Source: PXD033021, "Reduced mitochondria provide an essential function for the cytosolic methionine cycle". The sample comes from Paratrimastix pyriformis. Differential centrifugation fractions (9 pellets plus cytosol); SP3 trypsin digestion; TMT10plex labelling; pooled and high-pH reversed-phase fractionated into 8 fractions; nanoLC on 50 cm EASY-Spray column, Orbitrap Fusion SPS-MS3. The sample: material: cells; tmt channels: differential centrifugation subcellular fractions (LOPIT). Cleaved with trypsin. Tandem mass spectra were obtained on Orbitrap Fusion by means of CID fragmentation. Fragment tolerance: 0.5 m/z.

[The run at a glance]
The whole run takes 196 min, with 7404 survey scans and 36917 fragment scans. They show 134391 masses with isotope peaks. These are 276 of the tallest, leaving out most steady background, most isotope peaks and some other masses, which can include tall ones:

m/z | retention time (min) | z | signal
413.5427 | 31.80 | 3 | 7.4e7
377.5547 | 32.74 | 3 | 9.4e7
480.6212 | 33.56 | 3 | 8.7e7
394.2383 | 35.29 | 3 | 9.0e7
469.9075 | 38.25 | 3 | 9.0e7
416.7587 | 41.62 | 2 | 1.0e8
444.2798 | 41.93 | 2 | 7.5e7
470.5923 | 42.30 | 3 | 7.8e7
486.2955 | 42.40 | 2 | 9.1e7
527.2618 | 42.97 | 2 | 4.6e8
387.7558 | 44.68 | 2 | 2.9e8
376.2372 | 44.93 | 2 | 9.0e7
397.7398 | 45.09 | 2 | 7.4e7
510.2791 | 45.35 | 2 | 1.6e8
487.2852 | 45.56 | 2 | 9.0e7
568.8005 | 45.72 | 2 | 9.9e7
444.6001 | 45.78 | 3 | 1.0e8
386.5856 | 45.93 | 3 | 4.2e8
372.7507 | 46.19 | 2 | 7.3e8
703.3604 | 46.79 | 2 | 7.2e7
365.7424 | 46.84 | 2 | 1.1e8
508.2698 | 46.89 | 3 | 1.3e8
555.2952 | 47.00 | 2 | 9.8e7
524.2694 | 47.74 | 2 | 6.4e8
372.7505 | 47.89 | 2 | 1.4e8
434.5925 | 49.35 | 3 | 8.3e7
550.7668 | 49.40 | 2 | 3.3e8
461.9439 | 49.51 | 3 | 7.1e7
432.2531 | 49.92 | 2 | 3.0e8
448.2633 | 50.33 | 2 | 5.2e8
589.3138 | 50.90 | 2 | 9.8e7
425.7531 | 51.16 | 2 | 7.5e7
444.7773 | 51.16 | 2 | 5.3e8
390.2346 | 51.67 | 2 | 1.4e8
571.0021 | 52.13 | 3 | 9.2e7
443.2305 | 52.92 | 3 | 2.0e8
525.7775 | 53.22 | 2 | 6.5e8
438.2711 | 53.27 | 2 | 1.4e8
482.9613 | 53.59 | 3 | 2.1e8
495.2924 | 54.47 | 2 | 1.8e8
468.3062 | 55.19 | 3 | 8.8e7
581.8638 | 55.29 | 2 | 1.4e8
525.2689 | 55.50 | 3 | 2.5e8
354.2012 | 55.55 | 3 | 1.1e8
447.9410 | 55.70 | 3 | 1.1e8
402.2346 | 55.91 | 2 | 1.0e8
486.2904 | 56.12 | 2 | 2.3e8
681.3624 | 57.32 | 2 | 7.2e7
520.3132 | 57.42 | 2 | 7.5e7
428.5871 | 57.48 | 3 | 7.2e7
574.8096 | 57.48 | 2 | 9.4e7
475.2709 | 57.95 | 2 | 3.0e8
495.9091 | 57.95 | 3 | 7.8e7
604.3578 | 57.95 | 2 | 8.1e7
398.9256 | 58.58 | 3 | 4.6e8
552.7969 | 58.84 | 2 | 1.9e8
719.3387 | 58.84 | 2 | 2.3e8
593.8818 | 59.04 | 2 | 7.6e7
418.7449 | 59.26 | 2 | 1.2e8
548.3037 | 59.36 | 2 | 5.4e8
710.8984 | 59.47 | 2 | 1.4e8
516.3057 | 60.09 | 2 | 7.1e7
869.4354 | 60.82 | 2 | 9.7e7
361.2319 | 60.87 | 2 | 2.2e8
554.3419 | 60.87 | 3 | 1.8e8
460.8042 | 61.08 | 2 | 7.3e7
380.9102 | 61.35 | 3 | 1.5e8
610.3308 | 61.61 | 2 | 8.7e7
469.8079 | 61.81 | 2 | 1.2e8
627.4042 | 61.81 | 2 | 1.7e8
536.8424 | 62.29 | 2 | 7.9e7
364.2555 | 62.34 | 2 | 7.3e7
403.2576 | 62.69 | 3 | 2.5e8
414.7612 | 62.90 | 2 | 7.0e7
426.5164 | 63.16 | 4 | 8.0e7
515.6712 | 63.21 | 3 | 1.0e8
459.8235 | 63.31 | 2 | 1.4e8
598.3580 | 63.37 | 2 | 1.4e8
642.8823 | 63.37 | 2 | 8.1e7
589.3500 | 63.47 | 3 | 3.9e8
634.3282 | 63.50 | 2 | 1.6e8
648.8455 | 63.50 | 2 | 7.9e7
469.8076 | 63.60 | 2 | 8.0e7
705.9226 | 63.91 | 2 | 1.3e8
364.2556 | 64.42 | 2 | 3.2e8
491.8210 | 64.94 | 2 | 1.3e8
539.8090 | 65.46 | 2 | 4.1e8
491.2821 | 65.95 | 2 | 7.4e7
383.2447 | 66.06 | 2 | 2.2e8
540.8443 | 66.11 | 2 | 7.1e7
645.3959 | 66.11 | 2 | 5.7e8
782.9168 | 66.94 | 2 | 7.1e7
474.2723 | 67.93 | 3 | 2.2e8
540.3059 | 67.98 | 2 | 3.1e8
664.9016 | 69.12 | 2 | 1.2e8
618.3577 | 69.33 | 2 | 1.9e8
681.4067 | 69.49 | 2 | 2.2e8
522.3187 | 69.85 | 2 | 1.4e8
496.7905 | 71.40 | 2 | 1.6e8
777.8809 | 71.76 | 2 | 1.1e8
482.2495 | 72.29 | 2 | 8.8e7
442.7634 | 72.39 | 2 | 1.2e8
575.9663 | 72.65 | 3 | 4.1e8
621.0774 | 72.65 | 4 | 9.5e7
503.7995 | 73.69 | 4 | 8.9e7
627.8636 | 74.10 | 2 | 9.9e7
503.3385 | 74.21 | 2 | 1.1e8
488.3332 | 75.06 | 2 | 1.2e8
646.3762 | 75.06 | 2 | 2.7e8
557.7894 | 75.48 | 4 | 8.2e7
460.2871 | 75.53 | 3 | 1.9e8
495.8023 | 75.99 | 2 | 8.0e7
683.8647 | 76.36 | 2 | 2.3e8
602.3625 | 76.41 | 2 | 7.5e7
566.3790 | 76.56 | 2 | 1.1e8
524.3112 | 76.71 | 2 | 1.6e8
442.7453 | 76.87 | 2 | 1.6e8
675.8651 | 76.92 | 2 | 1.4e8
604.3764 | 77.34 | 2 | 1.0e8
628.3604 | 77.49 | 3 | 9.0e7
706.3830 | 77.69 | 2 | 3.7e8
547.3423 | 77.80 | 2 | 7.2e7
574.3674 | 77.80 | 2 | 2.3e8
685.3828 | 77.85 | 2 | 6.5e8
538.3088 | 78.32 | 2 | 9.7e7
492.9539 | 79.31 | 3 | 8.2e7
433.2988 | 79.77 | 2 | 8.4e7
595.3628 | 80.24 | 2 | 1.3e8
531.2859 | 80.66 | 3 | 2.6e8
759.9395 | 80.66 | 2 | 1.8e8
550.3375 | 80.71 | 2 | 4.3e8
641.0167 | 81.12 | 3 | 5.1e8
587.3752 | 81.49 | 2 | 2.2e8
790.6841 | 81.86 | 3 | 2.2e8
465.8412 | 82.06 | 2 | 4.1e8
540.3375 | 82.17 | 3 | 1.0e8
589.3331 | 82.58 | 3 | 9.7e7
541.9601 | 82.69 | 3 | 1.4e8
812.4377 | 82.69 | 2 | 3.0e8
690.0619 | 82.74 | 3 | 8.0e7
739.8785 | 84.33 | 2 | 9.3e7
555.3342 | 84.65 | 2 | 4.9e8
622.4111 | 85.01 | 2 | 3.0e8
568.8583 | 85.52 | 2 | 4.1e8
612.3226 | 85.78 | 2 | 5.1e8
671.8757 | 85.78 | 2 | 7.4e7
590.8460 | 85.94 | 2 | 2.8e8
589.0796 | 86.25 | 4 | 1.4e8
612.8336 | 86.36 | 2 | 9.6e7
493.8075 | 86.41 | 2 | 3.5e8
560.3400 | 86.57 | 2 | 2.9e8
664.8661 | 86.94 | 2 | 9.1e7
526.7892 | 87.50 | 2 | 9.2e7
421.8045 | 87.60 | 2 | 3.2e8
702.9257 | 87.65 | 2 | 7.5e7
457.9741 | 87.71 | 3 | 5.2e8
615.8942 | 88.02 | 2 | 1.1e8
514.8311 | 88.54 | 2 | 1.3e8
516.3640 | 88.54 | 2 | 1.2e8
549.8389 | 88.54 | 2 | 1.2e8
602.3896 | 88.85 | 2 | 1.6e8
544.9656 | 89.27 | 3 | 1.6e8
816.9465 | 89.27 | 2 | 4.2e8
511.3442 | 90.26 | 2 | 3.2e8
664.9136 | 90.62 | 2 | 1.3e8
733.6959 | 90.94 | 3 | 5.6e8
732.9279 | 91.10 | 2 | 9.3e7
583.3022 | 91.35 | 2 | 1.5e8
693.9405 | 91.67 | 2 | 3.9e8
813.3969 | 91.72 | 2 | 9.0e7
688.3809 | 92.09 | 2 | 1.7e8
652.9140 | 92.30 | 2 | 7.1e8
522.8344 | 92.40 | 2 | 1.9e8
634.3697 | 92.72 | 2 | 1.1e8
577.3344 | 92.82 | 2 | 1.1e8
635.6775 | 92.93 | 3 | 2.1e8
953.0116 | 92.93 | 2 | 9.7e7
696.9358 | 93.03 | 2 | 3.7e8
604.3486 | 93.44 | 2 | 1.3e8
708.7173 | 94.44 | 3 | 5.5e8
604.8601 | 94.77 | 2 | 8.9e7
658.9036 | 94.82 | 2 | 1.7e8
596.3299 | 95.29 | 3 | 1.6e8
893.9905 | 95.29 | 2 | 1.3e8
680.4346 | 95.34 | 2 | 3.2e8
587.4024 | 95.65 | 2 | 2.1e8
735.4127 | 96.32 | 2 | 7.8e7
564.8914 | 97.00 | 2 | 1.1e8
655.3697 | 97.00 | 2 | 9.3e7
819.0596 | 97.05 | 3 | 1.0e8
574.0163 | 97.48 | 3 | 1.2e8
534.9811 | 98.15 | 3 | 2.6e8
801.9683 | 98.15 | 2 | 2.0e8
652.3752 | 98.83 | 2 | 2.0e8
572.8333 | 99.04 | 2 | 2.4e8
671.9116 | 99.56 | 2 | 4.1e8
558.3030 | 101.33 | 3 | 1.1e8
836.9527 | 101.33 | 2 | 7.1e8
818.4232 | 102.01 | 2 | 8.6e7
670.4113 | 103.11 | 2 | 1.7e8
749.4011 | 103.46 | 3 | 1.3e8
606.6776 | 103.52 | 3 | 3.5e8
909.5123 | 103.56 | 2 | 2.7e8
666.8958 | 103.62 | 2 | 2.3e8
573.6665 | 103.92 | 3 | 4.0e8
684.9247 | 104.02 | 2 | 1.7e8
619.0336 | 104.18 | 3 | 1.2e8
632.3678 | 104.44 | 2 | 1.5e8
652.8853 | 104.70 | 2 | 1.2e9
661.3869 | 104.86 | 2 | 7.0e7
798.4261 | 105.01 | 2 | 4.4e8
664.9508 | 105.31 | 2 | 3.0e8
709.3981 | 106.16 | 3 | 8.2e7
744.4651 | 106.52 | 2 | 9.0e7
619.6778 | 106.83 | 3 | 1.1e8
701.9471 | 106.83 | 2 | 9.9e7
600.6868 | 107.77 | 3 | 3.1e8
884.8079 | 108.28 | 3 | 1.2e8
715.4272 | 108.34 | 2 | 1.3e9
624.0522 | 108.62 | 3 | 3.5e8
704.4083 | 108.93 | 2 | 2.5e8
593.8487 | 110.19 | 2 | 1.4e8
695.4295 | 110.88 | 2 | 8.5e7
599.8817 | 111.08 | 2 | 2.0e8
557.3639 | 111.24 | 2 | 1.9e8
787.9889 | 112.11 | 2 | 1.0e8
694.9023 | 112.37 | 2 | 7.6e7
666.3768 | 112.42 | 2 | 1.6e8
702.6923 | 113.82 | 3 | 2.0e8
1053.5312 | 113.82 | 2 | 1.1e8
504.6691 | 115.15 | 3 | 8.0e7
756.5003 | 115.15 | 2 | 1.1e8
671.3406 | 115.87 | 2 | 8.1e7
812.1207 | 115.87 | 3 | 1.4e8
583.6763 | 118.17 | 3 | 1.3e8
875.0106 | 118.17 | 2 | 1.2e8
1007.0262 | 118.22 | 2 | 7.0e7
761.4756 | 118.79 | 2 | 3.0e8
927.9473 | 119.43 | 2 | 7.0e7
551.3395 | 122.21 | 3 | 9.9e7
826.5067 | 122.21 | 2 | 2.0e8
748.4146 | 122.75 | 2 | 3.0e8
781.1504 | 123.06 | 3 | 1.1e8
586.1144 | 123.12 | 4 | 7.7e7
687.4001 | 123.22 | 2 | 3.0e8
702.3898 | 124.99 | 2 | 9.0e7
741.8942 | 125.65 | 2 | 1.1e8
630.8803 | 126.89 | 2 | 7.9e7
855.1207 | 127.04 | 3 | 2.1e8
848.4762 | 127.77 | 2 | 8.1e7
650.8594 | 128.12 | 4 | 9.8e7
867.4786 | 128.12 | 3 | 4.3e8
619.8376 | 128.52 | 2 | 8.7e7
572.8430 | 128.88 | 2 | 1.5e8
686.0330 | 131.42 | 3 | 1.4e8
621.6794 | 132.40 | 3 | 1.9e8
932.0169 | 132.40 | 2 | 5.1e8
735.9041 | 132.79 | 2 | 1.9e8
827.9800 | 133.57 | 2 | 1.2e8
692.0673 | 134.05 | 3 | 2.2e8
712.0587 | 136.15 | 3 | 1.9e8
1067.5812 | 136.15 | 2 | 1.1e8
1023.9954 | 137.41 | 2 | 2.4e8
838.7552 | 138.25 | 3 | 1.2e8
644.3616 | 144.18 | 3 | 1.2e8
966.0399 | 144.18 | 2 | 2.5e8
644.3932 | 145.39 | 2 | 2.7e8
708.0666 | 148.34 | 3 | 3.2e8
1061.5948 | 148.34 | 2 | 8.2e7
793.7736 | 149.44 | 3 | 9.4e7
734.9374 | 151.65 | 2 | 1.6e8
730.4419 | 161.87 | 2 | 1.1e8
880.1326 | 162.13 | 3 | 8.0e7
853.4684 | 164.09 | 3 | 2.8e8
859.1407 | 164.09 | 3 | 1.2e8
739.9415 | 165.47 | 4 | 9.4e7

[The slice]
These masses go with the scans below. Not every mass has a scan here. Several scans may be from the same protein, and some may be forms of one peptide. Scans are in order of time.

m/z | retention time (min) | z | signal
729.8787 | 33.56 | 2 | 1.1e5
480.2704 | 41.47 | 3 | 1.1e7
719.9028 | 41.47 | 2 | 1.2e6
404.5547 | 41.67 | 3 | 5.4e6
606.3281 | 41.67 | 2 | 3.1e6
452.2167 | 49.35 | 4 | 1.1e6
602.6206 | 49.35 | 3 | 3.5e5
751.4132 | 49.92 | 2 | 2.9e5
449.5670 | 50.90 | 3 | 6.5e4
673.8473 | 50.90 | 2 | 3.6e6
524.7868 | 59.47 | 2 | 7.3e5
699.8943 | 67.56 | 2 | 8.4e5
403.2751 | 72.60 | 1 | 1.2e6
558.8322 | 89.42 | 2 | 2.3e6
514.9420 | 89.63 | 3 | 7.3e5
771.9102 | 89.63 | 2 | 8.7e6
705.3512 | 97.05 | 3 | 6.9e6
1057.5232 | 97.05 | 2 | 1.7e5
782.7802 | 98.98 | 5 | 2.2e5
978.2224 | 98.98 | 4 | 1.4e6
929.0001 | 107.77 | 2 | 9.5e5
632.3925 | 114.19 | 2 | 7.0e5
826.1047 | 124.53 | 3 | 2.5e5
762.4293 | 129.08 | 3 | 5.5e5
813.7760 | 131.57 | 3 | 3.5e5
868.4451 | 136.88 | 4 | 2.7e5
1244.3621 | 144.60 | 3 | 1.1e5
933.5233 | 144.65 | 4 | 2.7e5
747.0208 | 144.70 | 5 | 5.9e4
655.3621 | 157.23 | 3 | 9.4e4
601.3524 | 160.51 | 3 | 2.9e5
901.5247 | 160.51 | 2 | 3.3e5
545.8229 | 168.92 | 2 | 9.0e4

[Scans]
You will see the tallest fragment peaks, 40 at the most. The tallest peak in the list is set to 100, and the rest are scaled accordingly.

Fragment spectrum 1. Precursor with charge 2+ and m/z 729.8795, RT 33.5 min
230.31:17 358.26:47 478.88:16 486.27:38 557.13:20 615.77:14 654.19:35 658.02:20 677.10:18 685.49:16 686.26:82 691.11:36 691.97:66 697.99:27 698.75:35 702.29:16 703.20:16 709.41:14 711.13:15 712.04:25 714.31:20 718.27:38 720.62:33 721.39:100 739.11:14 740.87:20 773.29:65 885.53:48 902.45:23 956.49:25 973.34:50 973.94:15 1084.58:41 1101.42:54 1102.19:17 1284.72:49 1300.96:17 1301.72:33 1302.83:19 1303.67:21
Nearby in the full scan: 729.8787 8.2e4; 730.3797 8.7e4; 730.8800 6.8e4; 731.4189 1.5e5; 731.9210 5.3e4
Peak annotations: {"b1": 358.26, "b2": 486.27, "b3 or y5-NH3": 557.13, "b4": 686.26, "y6": 702.29, "p-H2O++": 720.62, "y7": 773.29, "b6": 885.53, "y8": 902.45, "b7": 956.49, "y9": 973.34, "b8": 1084.58, "y10": 1101.42, "b10": 1284.72}
Suggested sequence: [+229.1629]-QQAEAQAQAER - almost certain, 99%

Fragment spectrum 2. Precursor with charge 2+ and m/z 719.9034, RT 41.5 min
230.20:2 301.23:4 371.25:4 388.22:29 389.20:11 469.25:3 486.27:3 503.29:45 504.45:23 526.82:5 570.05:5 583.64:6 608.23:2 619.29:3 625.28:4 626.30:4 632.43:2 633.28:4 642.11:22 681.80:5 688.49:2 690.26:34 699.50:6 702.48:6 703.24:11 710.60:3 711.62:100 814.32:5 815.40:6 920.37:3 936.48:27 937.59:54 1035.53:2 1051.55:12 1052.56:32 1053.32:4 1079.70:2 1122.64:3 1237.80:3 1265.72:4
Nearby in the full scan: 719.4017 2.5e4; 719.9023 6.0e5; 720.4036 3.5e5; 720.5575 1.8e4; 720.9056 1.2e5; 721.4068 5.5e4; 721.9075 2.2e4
Peak annotations: {"b1": 301.23, "y3-NH3": 371.25, "y3": 388.22, "y3 isotope": 389.20, "b3": 469.25, "y4": 503.29, "b4-NH3": 608.23, "b4": 625.28, "y7": 814.32, "b7": 936.48, "b8": 1051.55}
Suggested sequence: [+229.1629]-APARPVDDNVR - almost certain, 99%

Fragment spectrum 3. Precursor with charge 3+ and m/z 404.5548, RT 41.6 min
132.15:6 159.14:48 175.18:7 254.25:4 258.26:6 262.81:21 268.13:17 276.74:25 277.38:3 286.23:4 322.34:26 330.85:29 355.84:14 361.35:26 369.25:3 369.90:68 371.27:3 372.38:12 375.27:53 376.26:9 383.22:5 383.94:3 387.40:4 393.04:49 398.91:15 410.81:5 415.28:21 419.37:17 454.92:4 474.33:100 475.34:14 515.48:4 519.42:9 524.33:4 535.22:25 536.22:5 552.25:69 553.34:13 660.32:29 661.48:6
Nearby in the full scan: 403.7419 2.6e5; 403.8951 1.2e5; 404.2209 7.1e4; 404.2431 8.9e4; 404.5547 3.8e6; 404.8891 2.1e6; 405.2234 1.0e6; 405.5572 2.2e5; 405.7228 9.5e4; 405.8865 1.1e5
Peak annotations: {"immonium W": 159.14, "y1": 175.18, "b3++": 276.74, "y2-H2O": 286.23, "y5++": 330.85, "b4++": 369.90, "y3": 375.27, "y3 isotope": 376.26, "p-H2O+++": 398.91, "b2": 415.28, "b5++": 419.37, "b6++": 454.92, "y4": 474.33, "y4 isotope": 475.34, "b7++": 519.42, "a3": 524.33, "b3": 552.25, "b3 isotope": 553.34, "y5": 660.32, "y5 isotope": 661.48}
Suggested sequence: [+229.1629]-ANHWVAER - almost certain, 99%

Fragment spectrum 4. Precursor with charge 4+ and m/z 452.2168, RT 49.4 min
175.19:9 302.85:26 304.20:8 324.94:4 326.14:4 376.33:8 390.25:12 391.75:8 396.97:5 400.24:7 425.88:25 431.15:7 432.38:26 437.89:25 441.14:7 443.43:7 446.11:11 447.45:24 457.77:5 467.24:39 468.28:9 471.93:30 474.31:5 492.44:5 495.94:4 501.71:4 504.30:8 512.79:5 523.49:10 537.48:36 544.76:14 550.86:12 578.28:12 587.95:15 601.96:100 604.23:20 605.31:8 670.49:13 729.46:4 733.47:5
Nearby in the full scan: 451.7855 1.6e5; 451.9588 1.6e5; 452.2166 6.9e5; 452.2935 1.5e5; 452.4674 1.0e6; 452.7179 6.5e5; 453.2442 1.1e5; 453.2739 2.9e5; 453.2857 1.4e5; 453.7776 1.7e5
Peak annotations: {"y1": 175.19, "y4++": 302.85, "y2": 304.20, "b5++": 391.75, "b9+++": 447.45, "y3": 467.24, "y3 isotope": 468.28, "b6++": 471.93, "y7++": 512.79, "b7++": 537.48, "b11+++": 544.76, "y8++": 578.28, "b8++": 601.96, "y4": 604.23, "y4 isotope": 605.31, "b9++": 670.49, "y5": 733.47}
Suggested sequence: [+229.1629]-RPPAMC[+57.0215]MEHYER - almost certain, 99%

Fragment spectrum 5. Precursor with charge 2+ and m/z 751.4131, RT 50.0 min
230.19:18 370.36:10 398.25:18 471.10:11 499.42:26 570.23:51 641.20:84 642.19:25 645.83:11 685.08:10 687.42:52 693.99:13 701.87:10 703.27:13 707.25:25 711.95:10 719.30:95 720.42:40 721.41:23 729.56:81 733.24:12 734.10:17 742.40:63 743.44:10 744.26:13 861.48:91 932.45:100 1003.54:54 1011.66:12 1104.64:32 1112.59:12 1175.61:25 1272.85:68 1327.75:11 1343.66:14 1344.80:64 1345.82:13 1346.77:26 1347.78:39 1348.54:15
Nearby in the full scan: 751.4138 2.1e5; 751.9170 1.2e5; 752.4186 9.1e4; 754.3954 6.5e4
Peak annotations: {"a2": 370.36, "b2": 398.25, "b3": 499.42, "b4": 570.23, "b5": 641.20, "b5 isotope": 642.19, "p-H2O++": 742.40, "y9": 861.48, "y10": 932.45, "y11": 1003.54, "b9": 1011.66, "y12": 1104.64, "b10": 1112.59, "y13": 1175.61, "b13": 1327.75}
Suggested sequence: [+229.1629]-PATAAPTTATTGGR - almost certain, 99%

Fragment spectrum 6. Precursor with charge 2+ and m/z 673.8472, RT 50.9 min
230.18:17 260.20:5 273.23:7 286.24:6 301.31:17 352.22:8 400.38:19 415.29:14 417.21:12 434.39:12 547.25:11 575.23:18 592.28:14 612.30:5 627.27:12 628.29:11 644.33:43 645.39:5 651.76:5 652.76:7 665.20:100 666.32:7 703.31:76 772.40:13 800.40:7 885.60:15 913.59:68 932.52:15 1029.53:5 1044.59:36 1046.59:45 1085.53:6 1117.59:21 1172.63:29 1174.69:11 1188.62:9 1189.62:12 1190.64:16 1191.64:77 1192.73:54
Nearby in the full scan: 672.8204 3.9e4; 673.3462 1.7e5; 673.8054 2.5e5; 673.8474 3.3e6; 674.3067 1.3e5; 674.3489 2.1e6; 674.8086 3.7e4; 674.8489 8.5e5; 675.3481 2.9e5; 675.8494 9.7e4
Peak annotations: {"a1": 273.23, "y2-NH3": 286.24, "b1": 301.31, "b2": 415.29, "y3-NH3": 417.21, "y3": 434.39, "y4 or a3": 547.25, "b3": 575.23, "y5-NH3": 627.27, "y5": 644.33, "y5 isotope": 645.39, "p-H2O++": 665.20, "b4": 703.31, "y6": 772.40, "b5": 800.40, "a6": 885.60, "b6": 913.59, "y7": 932.52, "y8-NH3": 1029.53, "b7": 1044.59, "y8": 1046.59, "b8": 1172.63}
Suggested sequence: [+229.1629]-ANC[+57.0215]QPIMQR - almost certain, 99%

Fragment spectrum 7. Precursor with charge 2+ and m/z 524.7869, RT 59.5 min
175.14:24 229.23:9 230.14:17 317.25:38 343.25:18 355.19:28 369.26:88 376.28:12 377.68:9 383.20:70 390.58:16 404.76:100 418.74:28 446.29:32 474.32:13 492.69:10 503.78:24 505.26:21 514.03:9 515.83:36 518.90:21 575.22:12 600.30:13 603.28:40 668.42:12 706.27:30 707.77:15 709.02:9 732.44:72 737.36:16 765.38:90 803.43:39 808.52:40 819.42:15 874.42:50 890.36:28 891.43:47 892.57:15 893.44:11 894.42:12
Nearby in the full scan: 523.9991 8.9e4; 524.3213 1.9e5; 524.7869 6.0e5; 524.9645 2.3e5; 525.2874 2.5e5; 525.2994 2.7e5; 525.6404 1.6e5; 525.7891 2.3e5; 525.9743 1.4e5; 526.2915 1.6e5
Peak annotations: {"y1": 175.14, "y3": 317.25, "b1": 343.25, "y4": 446.29, "b2": 474.32, "p-H2O++": 515.83, "y5": 575.22, "b3": 603.28, "y6": 706.27, "b4": 732.44, "b5": 803.43, "b6": 874.42}
Suggested sequence: [+229.1629]-LMEEAAR - almost certain, 99%

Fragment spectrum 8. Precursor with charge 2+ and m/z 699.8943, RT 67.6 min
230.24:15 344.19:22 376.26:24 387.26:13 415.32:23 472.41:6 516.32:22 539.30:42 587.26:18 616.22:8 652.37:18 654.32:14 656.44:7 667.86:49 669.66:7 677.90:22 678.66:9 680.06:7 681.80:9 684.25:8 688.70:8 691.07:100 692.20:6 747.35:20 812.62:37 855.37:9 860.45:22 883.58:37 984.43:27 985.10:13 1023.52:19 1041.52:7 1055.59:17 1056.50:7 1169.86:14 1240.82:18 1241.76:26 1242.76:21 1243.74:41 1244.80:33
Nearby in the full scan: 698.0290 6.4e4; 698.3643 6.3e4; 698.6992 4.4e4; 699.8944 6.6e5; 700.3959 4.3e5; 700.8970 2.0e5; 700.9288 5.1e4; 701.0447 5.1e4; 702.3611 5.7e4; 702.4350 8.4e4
Peak annotations: {"b1": 344.19, "y1": 376.26, "a2": 387.26, "b2": 415.32, "b3": 516.32, "y2": 539.30, "b4": 587.26, "y3": 652.37, "p-H2O++": 691.07, "b5": 747.35, "y4": 812.62, "b6": 860.45, "y5": 883.58, "y6": 984.43, "b7": 1023.52, "y7": 1055.59, "y7 isotope": 1056.50}
Suggested sequence: [+229.1629]-NATAC[+57.0215]IYK[+229.1629] - almost certain, 99%

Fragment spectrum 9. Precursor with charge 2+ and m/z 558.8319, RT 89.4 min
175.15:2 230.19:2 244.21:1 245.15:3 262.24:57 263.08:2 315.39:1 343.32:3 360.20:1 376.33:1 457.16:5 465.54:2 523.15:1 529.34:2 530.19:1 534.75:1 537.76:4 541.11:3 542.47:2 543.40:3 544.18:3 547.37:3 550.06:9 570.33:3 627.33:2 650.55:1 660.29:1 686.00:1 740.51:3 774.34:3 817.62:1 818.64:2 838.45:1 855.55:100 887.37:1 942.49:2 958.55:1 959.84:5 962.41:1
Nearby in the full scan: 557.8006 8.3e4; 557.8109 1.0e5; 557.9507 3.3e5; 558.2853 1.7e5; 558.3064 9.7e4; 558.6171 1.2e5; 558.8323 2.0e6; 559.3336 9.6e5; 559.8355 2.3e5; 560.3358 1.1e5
Peak annotations: {"y2-NH3": 245.15, "y2": 262.24, "b1": 343.32, "b2": 457.16, "a3": 542.47, "y5": 547.37, "p-H2O++": 550.06, "b3": 570.33, "b4": 627.33, "b5": 740.51, "y7": 774.34, "b6": 855.55}
Suggested sequence: [+229.1629]-LNIGLDSR - almost certain, 99%

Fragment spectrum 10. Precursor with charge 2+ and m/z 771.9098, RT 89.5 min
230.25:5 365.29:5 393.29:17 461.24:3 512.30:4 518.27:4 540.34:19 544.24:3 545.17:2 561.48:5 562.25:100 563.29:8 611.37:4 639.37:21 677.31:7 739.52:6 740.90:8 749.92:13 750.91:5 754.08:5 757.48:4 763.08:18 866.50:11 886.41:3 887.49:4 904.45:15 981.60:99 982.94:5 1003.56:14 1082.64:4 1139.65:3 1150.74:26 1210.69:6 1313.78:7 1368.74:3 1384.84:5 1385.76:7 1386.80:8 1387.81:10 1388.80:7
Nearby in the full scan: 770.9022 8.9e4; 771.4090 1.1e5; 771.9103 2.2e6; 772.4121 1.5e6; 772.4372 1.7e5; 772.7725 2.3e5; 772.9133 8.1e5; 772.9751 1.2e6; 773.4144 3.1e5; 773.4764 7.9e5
Peak annotations: {"a1": 365.29, "b1": 393.29, "y5": 461.24, "a2": 512.30, "b2": 540.34, "y6-H2O": 544.24, "y6": 562.25, "y6 isotope": 563.29, "a3": 611.37, "b3": 639.37, "y7": 677.31, "a4": 739.52, "p-H2O++": 763.08, "b5": 866.50, "y9-H2O": 886.41, "y9-NH3": 887.49, "y9": 904.45, "b6": 981.60, "y10": 1003.56, "b7": 1082.64, "b8": 1139.65, "y11": 1150.74, "b9": 1210.69, "b11": 1368.74}
Suggested sequence: [+229.1629]-YFVQVDTGAGTR - almost certain, 99%

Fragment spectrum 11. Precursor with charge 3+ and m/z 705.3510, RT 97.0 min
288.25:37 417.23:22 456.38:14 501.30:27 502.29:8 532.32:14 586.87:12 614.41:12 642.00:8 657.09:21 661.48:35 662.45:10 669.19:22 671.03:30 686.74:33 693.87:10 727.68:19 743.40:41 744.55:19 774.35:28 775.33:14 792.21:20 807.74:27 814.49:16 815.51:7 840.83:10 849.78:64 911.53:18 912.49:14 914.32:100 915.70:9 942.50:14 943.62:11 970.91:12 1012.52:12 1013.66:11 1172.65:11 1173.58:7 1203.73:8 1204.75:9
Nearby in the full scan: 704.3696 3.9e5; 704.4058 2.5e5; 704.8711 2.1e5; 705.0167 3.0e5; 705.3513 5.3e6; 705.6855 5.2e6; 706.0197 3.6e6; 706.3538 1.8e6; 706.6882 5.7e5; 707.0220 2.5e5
Peak annotations: {"y2": 288.25, "y3": 417.23, "y7++": 456.38, "b3": 501.30, "b3 isotope": 502.29, "y4": 532.32, "y9++": 586.87, "b4": 614.41, "y10-H2O++": 642.00, "y5": 661.48, "y5 isotope": 662.45, "b10++": 671.03, "y11++": 686.74, "b11++": 727.68, "b5": 743.40, "b5 isotope": 744.55, "y6": 774.35, "y6 isotope": 775.33, "b12++": 792.21, "y13++": 807.74, "b6": 814.49, "b6 isotope": 815.51, "b13++": 849.78, "y7": 911.53, "b14++": 914.32, "b7": 942.50, "b15++": 970.91, "y8": 1012.52, "y9": 1172.65, "y9 isotope": 1173.58, "b9": 1203.73}
Suggested sequence: [+229.1629]-VGDLEAQC[+57.0215]THLEDEIR - almost certain, 99%

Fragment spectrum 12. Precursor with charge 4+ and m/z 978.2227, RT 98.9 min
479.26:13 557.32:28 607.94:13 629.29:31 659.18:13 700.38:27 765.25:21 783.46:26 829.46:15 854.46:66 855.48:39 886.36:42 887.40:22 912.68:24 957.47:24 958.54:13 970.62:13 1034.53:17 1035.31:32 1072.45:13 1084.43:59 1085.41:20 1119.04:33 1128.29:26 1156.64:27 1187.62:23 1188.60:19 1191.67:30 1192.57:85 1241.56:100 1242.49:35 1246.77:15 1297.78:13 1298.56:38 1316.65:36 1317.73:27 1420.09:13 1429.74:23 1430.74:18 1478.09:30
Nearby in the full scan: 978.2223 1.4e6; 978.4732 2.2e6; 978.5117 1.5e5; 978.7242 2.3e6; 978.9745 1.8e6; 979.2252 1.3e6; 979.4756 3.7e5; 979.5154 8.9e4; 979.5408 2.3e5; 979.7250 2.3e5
Peak annotations: {"y8++": 479.26, "b3": 557.32, "y5": 700.38, "b5": 783.46, "y6": 829.46, "b6": 854.46, "b6 isotope": 855.48, "y7": 886.36, "y7 isotope": 887.40, "b12++": 912.68, "y8": 957.47, "y8 isotope": 958.54, "b14++": 1034.53, "y9": 1072.45, "b15++": 1084.43, "y10": 1187.62, "y10 isotope": 1188.60, "b18++": 1191.67, "b19++": 1241.56, "b20++": 1297.78, "y11": 1316.65, "y11 isotope": 1317.73, "b22++": 1420.09, "y12": 1429.74, "y12 isotope": 1430.74}
Suggested sequence: [+229.1629]-VVEPEAPQEEEK[+229.1629]DEVSGAVIEDDAGEMEQHR - almost certain, 99%

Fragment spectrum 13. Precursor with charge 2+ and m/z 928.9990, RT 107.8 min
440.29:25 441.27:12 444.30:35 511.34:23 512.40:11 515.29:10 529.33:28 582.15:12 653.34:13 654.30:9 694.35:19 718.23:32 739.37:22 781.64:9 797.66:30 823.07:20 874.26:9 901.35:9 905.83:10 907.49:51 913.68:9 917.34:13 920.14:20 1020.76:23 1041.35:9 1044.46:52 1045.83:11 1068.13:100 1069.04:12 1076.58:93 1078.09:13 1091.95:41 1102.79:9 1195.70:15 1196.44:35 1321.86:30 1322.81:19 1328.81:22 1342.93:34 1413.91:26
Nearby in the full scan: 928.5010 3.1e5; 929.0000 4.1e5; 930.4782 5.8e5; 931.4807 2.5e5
Peak annotations: {"b2": 444.30, "y5-H2O": 511.34, "y5-H2O isotope": 512.40, "b3": 515.29, "y5": 529.33, "p-H2O++": 920.14, "b11-H2O": 1195.70, "b12": 1328.81, "y14": 1342.93, "y15": 1413.91}
Suggested sequence: [+229.1629]-VDAPSGTLGEGDLLAGR - about even, 45%

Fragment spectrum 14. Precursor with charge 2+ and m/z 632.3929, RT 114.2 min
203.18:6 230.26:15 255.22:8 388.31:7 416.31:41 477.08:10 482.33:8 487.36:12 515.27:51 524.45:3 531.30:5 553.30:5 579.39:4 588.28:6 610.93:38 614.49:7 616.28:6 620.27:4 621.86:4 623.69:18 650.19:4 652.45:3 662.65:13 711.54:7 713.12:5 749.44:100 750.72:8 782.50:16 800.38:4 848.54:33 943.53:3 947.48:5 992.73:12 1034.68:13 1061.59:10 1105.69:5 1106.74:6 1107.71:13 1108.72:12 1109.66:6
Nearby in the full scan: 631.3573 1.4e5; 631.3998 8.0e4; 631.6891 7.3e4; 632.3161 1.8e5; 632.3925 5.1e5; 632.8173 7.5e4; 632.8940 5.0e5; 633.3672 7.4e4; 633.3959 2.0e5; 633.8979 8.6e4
Peak annotations: {"y2-NH3": 255.22, "a1": 388.31, "b1": 416.31, "y4": 482.33, "a2": 487.36, "b2": 515.27, "y5": 553.30, "p-H2O++": 623.69, "y6": 652.45, "b4": 711.54, "y7": 749.44, "b5": 782.50, "y8": 848.54, "b7": 992.73}
Suggested sequence: [+229.1629]-WVPVAPLPR - almost certain, 99%

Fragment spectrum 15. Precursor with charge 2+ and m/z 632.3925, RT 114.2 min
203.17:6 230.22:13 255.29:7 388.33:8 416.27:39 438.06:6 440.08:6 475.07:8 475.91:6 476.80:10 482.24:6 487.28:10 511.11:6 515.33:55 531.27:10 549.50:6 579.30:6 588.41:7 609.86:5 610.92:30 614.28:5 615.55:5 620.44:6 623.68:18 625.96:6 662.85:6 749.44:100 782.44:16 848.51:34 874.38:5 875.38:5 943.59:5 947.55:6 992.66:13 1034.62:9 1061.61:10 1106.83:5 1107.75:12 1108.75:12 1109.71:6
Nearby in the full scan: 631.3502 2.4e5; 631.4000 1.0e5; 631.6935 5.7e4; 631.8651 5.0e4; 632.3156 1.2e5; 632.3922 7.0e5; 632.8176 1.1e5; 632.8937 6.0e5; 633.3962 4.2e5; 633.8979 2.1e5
Same precursor as scan 14 and at about the same time. Recurring here: scan 14's b1, b2, b5, b7, y4, y7 and y8.
Peak annotations: {"y2-NH3": 255.29, "a1": 388.33, "b1": 416.27, "y4": 482.24, "a2": 487.28, "b2": 515.33, "p-H2O++": 623.68, "y7": 749.44, "b5": 782.44, "y8": 848.51, "b7": 992.66, "a8": 1061.61}
Suggested sequence: [+229.1629]-WVPVAPLPR - almost certain, 98%

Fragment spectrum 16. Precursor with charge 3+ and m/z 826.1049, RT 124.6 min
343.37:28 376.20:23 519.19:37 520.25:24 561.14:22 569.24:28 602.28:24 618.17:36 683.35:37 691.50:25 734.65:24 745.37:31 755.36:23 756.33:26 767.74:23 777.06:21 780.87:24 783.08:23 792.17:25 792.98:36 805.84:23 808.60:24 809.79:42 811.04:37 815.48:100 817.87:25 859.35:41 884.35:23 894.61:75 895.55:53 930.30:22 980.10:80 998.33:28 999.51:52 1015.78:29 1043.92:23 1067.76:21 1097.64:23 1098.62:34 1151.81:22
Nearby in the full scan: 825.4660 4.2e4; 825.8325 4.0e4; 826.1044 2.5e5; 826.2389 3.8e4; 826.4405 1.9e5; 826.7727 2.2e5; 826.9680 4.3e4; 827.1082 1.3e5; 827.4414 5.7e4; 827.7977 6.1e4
Peak annotations: {"b1": 343.37, "y4": 519.19, "b3": 569.24, "y5": 618.17, "b4": 683.35, "y6": 755.36, "y13-H2O++": 783.08, "y13++": 792.17, "b6": 894.61, "b6 isotope": 895.55, "b14++": 930.30, "y8": 998.33, "y18++": 1067.76, "y9": 1097.64, "b18++": 1151.81}
Suggested sequence: [+229.1629]-LPENPNPFQIVDQHVAC[+57.0215]IR - almost certain, 98%

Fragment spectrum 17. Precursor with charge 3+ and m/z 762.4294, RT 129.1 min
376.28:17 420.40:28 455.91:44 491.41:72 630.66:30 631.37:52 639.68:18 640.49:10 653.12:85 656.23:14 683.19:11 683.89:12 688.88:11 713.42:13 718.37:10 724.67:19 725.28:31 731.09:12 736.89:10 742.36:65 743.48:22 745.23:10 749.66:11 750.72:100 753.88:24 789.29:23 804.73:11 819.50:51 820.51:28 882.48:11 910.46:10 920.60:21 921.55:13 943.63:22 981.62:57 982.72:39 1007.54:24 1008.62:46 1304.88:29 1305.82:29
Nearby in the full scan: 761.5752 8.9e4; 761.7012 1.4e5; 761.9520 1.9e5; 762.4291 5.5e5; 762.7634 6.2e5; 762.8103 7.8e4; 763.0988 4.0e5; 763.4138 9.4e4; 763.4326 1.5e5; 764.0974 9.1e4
Peak annotations: {"b7++": 420.40, "b8++": 455.91, "b9++": 491.41, "y12++": 653.12, "y13++": 688.88, "b14-H2O++": 725.28, "b6": 742.36, "b6 isotope": 743.48, "y7": 819.50, "y7 isotope": 820.51, "b17++ or a8": 882.48, "b8": 910.46, "y8": 920.60, "y8 isotope": 921.55, "b9": 981.62, "y9": 1007.54, "y12": 1304.88, "y12 isotope": 1305.82}
Suggested sequence: [+229.1629]-TATPAAPAAPSISTPSLLSFR - highly likely, 90%

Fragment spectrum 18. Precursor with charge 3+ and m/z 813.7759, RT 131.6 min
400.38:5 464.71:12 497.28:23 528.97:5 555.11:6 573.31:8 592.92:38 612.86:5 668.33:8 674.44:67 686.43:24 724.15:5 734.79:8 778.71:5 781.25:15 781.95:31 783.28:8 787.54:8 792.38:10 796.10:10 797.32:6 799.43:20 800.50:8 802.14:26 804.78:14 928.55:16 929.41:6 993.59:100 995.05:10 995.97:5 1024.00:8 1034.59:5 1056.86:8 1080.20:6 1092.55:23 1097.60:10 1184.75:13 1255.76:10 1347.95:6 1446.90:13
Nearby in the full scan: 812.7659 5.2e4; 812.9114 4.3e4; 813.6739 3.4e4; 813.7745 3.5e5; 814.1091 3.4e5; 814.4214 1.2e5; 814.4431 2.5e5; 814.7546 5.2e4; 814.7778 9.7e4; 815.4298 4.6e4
Peak annotations: {"b5++": 400.38, "y9++": 497.28, "b7++": 528.97, "b3": 573.31, "b8++": 592.92, "b9++": 674.44, "b4": 686.43, "b10++": 724.15, "y7": 783.28, "b5": 799.43, "b5 isotope": 800.50, "b6": 928.55, "b6 isotope": 929.41, "y9": 993.59, "b7": 1056.86, "y10": 1092.55, "b8": 1184.75, "y11": 1255.76, "b9": 1347.95, "b10": 1446.90}
Suggested sequence: [+229.1629]-TLEILEQQYVPIDIAHGDR - almost certain, 99%

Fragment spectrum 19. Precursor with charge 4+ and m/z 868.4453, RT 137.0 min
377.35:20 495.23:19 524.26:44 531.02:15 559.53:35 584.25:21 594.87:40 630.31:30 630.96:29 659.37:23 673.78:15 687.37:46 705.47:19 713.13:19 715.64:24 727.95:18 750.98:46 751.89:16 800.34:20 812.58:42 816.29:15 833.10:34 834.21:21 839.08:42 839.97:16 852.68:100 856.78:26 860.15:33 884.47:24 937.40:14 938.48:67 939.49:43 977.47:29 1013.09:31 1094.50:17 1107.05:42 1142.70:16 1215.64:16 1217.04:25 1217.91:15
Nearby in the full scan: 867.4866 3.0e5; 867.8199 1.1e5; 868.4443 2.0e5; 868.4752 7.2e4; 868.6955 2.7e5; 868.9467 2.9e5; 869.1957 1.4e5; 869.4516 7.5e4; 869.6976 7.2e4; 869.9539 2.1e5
Peak annotations: {"b1": 377.35, "b9++": 531.02, "b10++": 559.53, "y6": 584.25, "b4-H2O": 687.37, "b4": 705.47, "y19++": 884.47, "y10": 938.48, "y10 isotope": 939.49, "y21++": 977.47, "b25++": 1217.04}
Suggested sequence: [+229.1629]-FQSLAAAAAGAASTANAPGAEAAMTTPGLSGPPSAR - about even, 60%

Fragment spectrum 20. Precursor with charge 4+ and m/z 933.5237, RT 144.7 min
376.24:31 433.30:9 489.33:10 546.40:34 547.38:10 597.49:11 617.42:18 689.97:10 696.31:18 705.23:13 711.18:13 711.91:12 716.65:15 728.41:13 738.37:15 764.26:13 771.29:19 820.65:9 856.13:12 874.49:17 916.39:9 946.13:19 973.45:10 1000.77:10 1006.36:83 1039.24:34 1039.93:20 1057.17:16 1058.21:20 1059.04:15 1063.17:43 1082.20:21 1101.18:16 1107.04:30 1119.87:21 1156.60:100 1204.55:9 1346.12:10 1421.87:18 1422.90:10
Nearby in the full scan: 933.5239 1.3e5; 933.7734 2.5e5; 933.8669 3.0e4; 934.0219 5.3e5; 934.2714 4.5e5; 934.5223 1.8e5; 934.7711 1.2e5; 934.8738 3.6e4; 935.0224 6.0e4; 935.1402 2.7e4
Peak annotations: {"y1": 376.24, "y2": 489.33, "y3": 546.40, "y3 isotope": 547.38, "b9++": 597.49, "y4": 617.42, "b11++": 689.97, "y11++": 711.18, "y5": 716.65, "b13++": 820.65, "b14++": 856.13, "b17++": 1058.21, "b18++": 1107.04, "b19++": 1156.60}
Suggested sequence: [+229.1629]-VRPQVEALAGQNFAQFEPVSYQVQVVAGLK[+229.1629] - highly likely, 90%

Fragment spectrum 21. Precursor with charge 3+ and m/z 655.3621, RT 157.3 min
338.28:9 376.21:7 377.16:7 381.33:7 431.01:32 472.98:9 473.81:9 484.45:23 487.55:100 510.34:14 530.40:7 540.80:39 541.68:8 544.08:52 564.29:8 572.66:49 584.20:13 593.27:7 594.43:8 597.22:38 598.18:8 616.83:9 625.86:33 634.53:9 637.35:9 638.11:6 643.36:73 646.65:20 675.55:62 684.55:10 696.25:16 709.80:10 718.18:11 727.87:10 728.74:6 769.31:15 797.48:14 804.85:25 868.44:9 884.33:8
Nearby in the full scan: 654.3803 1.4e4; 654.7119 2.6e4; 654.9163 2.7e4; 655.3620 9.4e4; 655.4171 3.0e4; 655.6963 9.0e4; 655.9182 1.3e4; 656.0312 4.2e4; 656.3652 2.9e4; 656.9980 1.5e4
Peak annotations: {"y2": 338.28, "b1": 377.16, "y4": 510.34, "b8++": 540.80, "b9++": 584.20, "y5": 597.22, "y5 isotope": 598.18, "b10-H2O++": 625.86, "b11-H2O++": 675.55, "b11++": 684.55, "y6": 696.25, "b12++": 727.87, "y7": 797.48, "b6": 868.44, "y8": 884.33}
Suggested sequence: [+229.1629]-FSLFSGVISTVSTAYR - highly likely, 90%

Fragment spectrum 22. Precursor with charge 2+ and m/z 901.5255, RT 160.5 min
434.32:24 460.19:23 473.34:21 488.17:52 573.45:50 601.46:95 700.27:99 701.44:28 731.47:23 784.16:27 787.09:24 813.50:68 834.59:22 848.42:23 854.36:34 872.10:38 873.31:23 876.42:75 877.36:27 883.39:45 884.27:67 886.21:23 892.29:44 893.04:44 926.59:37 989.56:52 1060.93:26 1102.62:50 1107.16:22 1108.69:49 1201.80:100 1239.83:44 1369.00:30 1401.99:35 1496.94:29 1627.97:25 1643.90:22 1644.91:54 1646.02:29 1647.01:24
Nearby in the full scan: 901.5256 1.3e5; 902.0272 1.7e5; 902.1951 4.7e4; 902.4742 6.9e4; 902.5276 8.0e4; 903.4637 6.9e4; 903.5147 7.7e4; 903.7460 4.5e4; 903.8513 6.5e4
Peak annotations: {"y3": 434.32, "a3": 460.19, "b3": 488.17, "a4": 573.45, "b4": 601.46, "b5": 700.27, "b5 isotope": 701.44, "b6": 813.50, "y7": 876.42, "y7 isotope": 877.36, "p-H2O++": 892.29, "b7": 926.59, "y8": 989.56, "y9": 1102.62, "b9-H2O": 1108.69, "y10": 1201.80, "b10": 1239.83, "b11": 1369.00, "y12": 1401.99, "b12": 1496.94, "b13": 1627.97}
Suggested sequence: [+229.1629]-GNSIVILSLLEQMR - almost certain, 99%

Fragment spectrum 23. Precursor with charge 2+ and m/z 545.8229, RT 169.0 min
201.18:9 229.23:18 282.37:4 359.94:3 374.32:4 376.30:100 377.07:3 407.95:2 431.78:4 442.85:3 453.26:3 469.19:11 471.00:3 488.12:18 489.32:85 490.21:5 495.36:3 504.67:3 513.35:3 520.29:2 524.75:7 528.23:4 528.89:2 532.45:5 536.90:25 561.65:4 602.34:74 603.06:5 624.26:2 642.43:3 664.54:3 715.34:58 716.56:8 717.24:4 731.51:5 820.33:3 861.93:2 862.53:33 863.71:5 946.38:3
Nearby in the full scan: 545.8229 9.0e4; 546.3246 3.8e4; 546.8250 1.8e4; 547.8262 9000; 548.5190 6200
Peak annotations: {"y1": 376.30, "y2 or b4": 489.32, "p-H2O++": 536.90, "b5": 602.34, "b6": 715.34, "y4": 731.51}
Suggested sequence: [+42.0106]-M[+15.9949]VAELIK[+229.1629] - less likely, 25%

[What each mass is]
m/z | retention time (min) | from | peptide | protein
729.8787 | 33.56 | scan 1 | [+229.1629]-QQAEAQAQAER | Calpain-type cysteine protease ADL1 (A0ABQ8USC0)
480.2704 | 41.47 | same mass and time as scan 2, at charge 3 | [+229.1629]-APARPVDDNVR | Cystatin domain-containing protein (A0ABQ8UQN7)
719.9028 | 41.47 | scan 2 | [+229.1629]-APARPVDDNVR | Cystatin domain-containing protein (A0ABQ8UQN7)
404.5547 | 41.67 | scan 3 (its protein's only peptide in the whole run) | [+229.1629]-ANHWVAER | Uncharacterized protein (A0ABQ8URD1) (rests on one peptide)
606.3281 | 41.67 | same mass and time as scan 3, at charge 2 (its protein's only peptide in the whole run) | [+229.1629]-ANHWVAER | Uncharacterized protein (A0ABQ8URD1) (rests on one peptide)
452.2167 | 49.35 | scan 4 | [+229.1629]-RPPAMC[+57.0215]MEHYER | Pre-mRNA-splicing factor cef-1 (A0ABQ8UDV5)
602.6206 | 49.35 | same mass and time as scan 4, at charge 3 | [+229.1629]-RPPAMC[+57.0215]MEHYER | Pre-mRNA-splicing factor cef-1 (A0ABQ8UDV5)
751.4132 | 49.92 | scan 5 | [+229.1629]-PATAAPTTATTGGR | Calponin-homology (CH) domain-containing protein (A0ABQ8UUY8)
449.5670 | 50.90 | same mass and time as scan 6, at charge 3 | [+229.1629]-ANC[+57.0215]QPIMQR | Pre-mRNA-splicing factor cef-1 (A0ABQ8UDV5)
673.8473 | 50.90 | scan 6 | [+229.1629]-ANC[+57.0215]QPIMQR | Pre-mRNA-splicing factor cef-1 (A0ABQ8UDV5)
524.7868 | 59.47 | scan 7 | [+229.1629]-LMEEAAR | Calpain-type cysteine protease ADL1 (A0ABQ8USC0)
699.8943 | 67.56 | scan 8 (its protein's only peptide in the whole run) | [+229.1629]-NATAC[+57.0215]IYK[+229.1629] | Mitogen-activated protein kinase kinase kinase 2 (A0ABQ8UJZ0) (rests on one peptide)
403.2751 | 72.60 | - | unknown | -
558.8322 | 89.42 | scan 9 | [+229.1629]-LNIGLDSR | Calponin-homology (CH) domain-containing protein (A0ABQ8UUY8)
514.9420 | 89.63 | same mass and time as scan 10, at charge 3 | [+229.1629]-YFVQVDTGAGTR | Cystatin domain-containing protein (A0ABQ8UQN7)
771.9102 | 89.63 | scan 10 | [+229.1629]-YFVQVDTGAGTR | Cystatin domain-containing protein (A0ABQ8UQN7)
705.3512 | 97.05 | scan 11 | [+229.1629]-VGDLEAQC[+57.0215]THLEDEIR | Pre-mRNA-splicing factor cef-1 (A0ABQ8UDV5)
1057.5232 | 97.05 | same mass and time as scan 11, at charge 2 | [+229.1629]-VGDLEAQC[+57.0215]THLEDEIR | Pre-mRNA-splicing factor cef-1 (A0ABQ8UDV5)
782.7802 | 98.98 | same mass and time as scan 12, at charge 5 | [+229.1629]-VVEPEAPQEEEK[+229.1629]DEVSGAVIEDDAGEMEQHR | Pre-mRNA-splicing factor cef-1 (A0ABQ8UDV5)
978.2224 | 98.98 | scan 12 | [+229.1629]-VVEPEAPQEEEK[+229.1629]DEVSGAVIEDDAGEMEQHR | Pre-mRNA-splicing factor cef-1 (A0ABQ8UDV5)
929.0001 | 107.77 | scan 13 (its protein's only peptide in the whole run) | [+229.1629]-VDAPSGTLGEGDLLAGR (only a guess) | Beta lactamase (A0ABQ8UV90), if the peptide is right (rests on one peptide)
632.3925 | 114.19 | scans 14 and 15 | [+229.1629]-WVPVAPLPR | Uncharacterized protein (A0ABQ8UMG0)
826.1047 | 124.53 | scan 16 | [+229.1629]-LPENPNPFQIVDQHVAC[+57.0215]IR | Uncharacterized protein (A0ABQ8UMG0)
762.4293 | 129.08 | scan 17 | [+229.1629]-TATPAAPAAPSISTPSLLSFR | Calponin-homology (CH) domain-containing protein (A0ABQ8UUY8)
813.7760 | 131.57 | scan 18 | [+229.1629]-TLEILEQQYVPIDIAHGDR | Uncharacterized protein (A0ABQ8UMG0)
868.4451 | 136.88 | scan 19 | [+229.1629]-FQSLAAAAAGAASTANAPGAEAAMTTPGLSGPPSAR (uncertain) | Calponin-homology (CH) domain-containing protein (A0ABQ8UUY8), if the peptide is right
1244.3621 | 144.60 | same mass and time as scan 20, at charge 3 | [+229.1629]-VRPQVEALAGQNFAQFEPVSYQVQVVAGLK[+229.1629] | Cystatin domain-containing protein (A0ABQ8UQN7)
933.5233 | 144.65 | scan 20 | [+229.1629]-VRPQVEALAGQNFAQFEPVSYQVQVVAGLK[+229.1629] | Cystatin domain-containing protein (A0ABQ8UQN7)
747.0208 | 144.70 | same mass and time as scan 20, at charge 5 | [+229.1629]-VRPQVEALAGQNFAQFEPVSYQVQVVAGLK[+229.1629] | Cystatin domain-containing protein (A0ABQ8UQN7)
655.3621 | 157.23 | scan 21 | [+229.1629]-FSLFSGVISTVSTAYR | Calpain-type cysteine protease ADL1 (A0ABQ8USC0)
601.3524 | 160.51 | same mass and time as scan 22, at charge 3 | [+229.1629]-GNSIVILSLLEQMR | Calponin-homology (CH) domain-containing protein (A0ABQ8UUY8)
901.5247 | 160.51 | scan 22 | [+229.1629]-GNSIVILSLLEQMR | Calponin-homology (CH) domain-containing protein (A0ABQ8UUY8)
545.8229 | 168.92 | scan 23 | [+42.0106]-M[+15.9949]VAELIK[+229.1629] (only a guess) | Calponin-homology (CH) domain-containing protein (A0ABQ8UUY8), if the peptide is right

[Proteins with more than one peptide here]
- Scans 1, 7 and 21: 3 peptides of Calpain-type cysteine protease ADL1 (PAPYR_1190, A0ABQ8USC0). These scans cover residues 369-384, 1295-1305 and 1319-1325 of its 1951 residues.
- Scans 2, 10 and 20: 3 peptides of Cystatin domain-containing protein (PAPYR_2041, A0ABQ8UQN7). These scans cover residues 18-28 and 34-75 of its 91 residues.
- Scans 4, 6, 11 and 12: 4 peptides of Pre-mRNA-splicing factor cef-1 (PAPYR_7033, A0ABQ8UDV5). These scans cover residues 68-79, 455-485 and 657-681 of its 771 residues.
- Scans 5, 9, 17 and 22: 4 peptides of Calponin-homology (CH) domain-containing protein (PAPYR_3192, A0ABQ8UUY8). These scans cover residues 229-263, 423-430 and 1314-1327 of its 1392 residues. Scans 19 and 23 may belong here too.
- Scans 14, 15, 16 and 18: 3 peptides of Uncharacterized protein (PAPYR_4986, A0ABQ8UMG0). These scans cover residues 97-115, 120-138 and 772-780 of its 930 residues.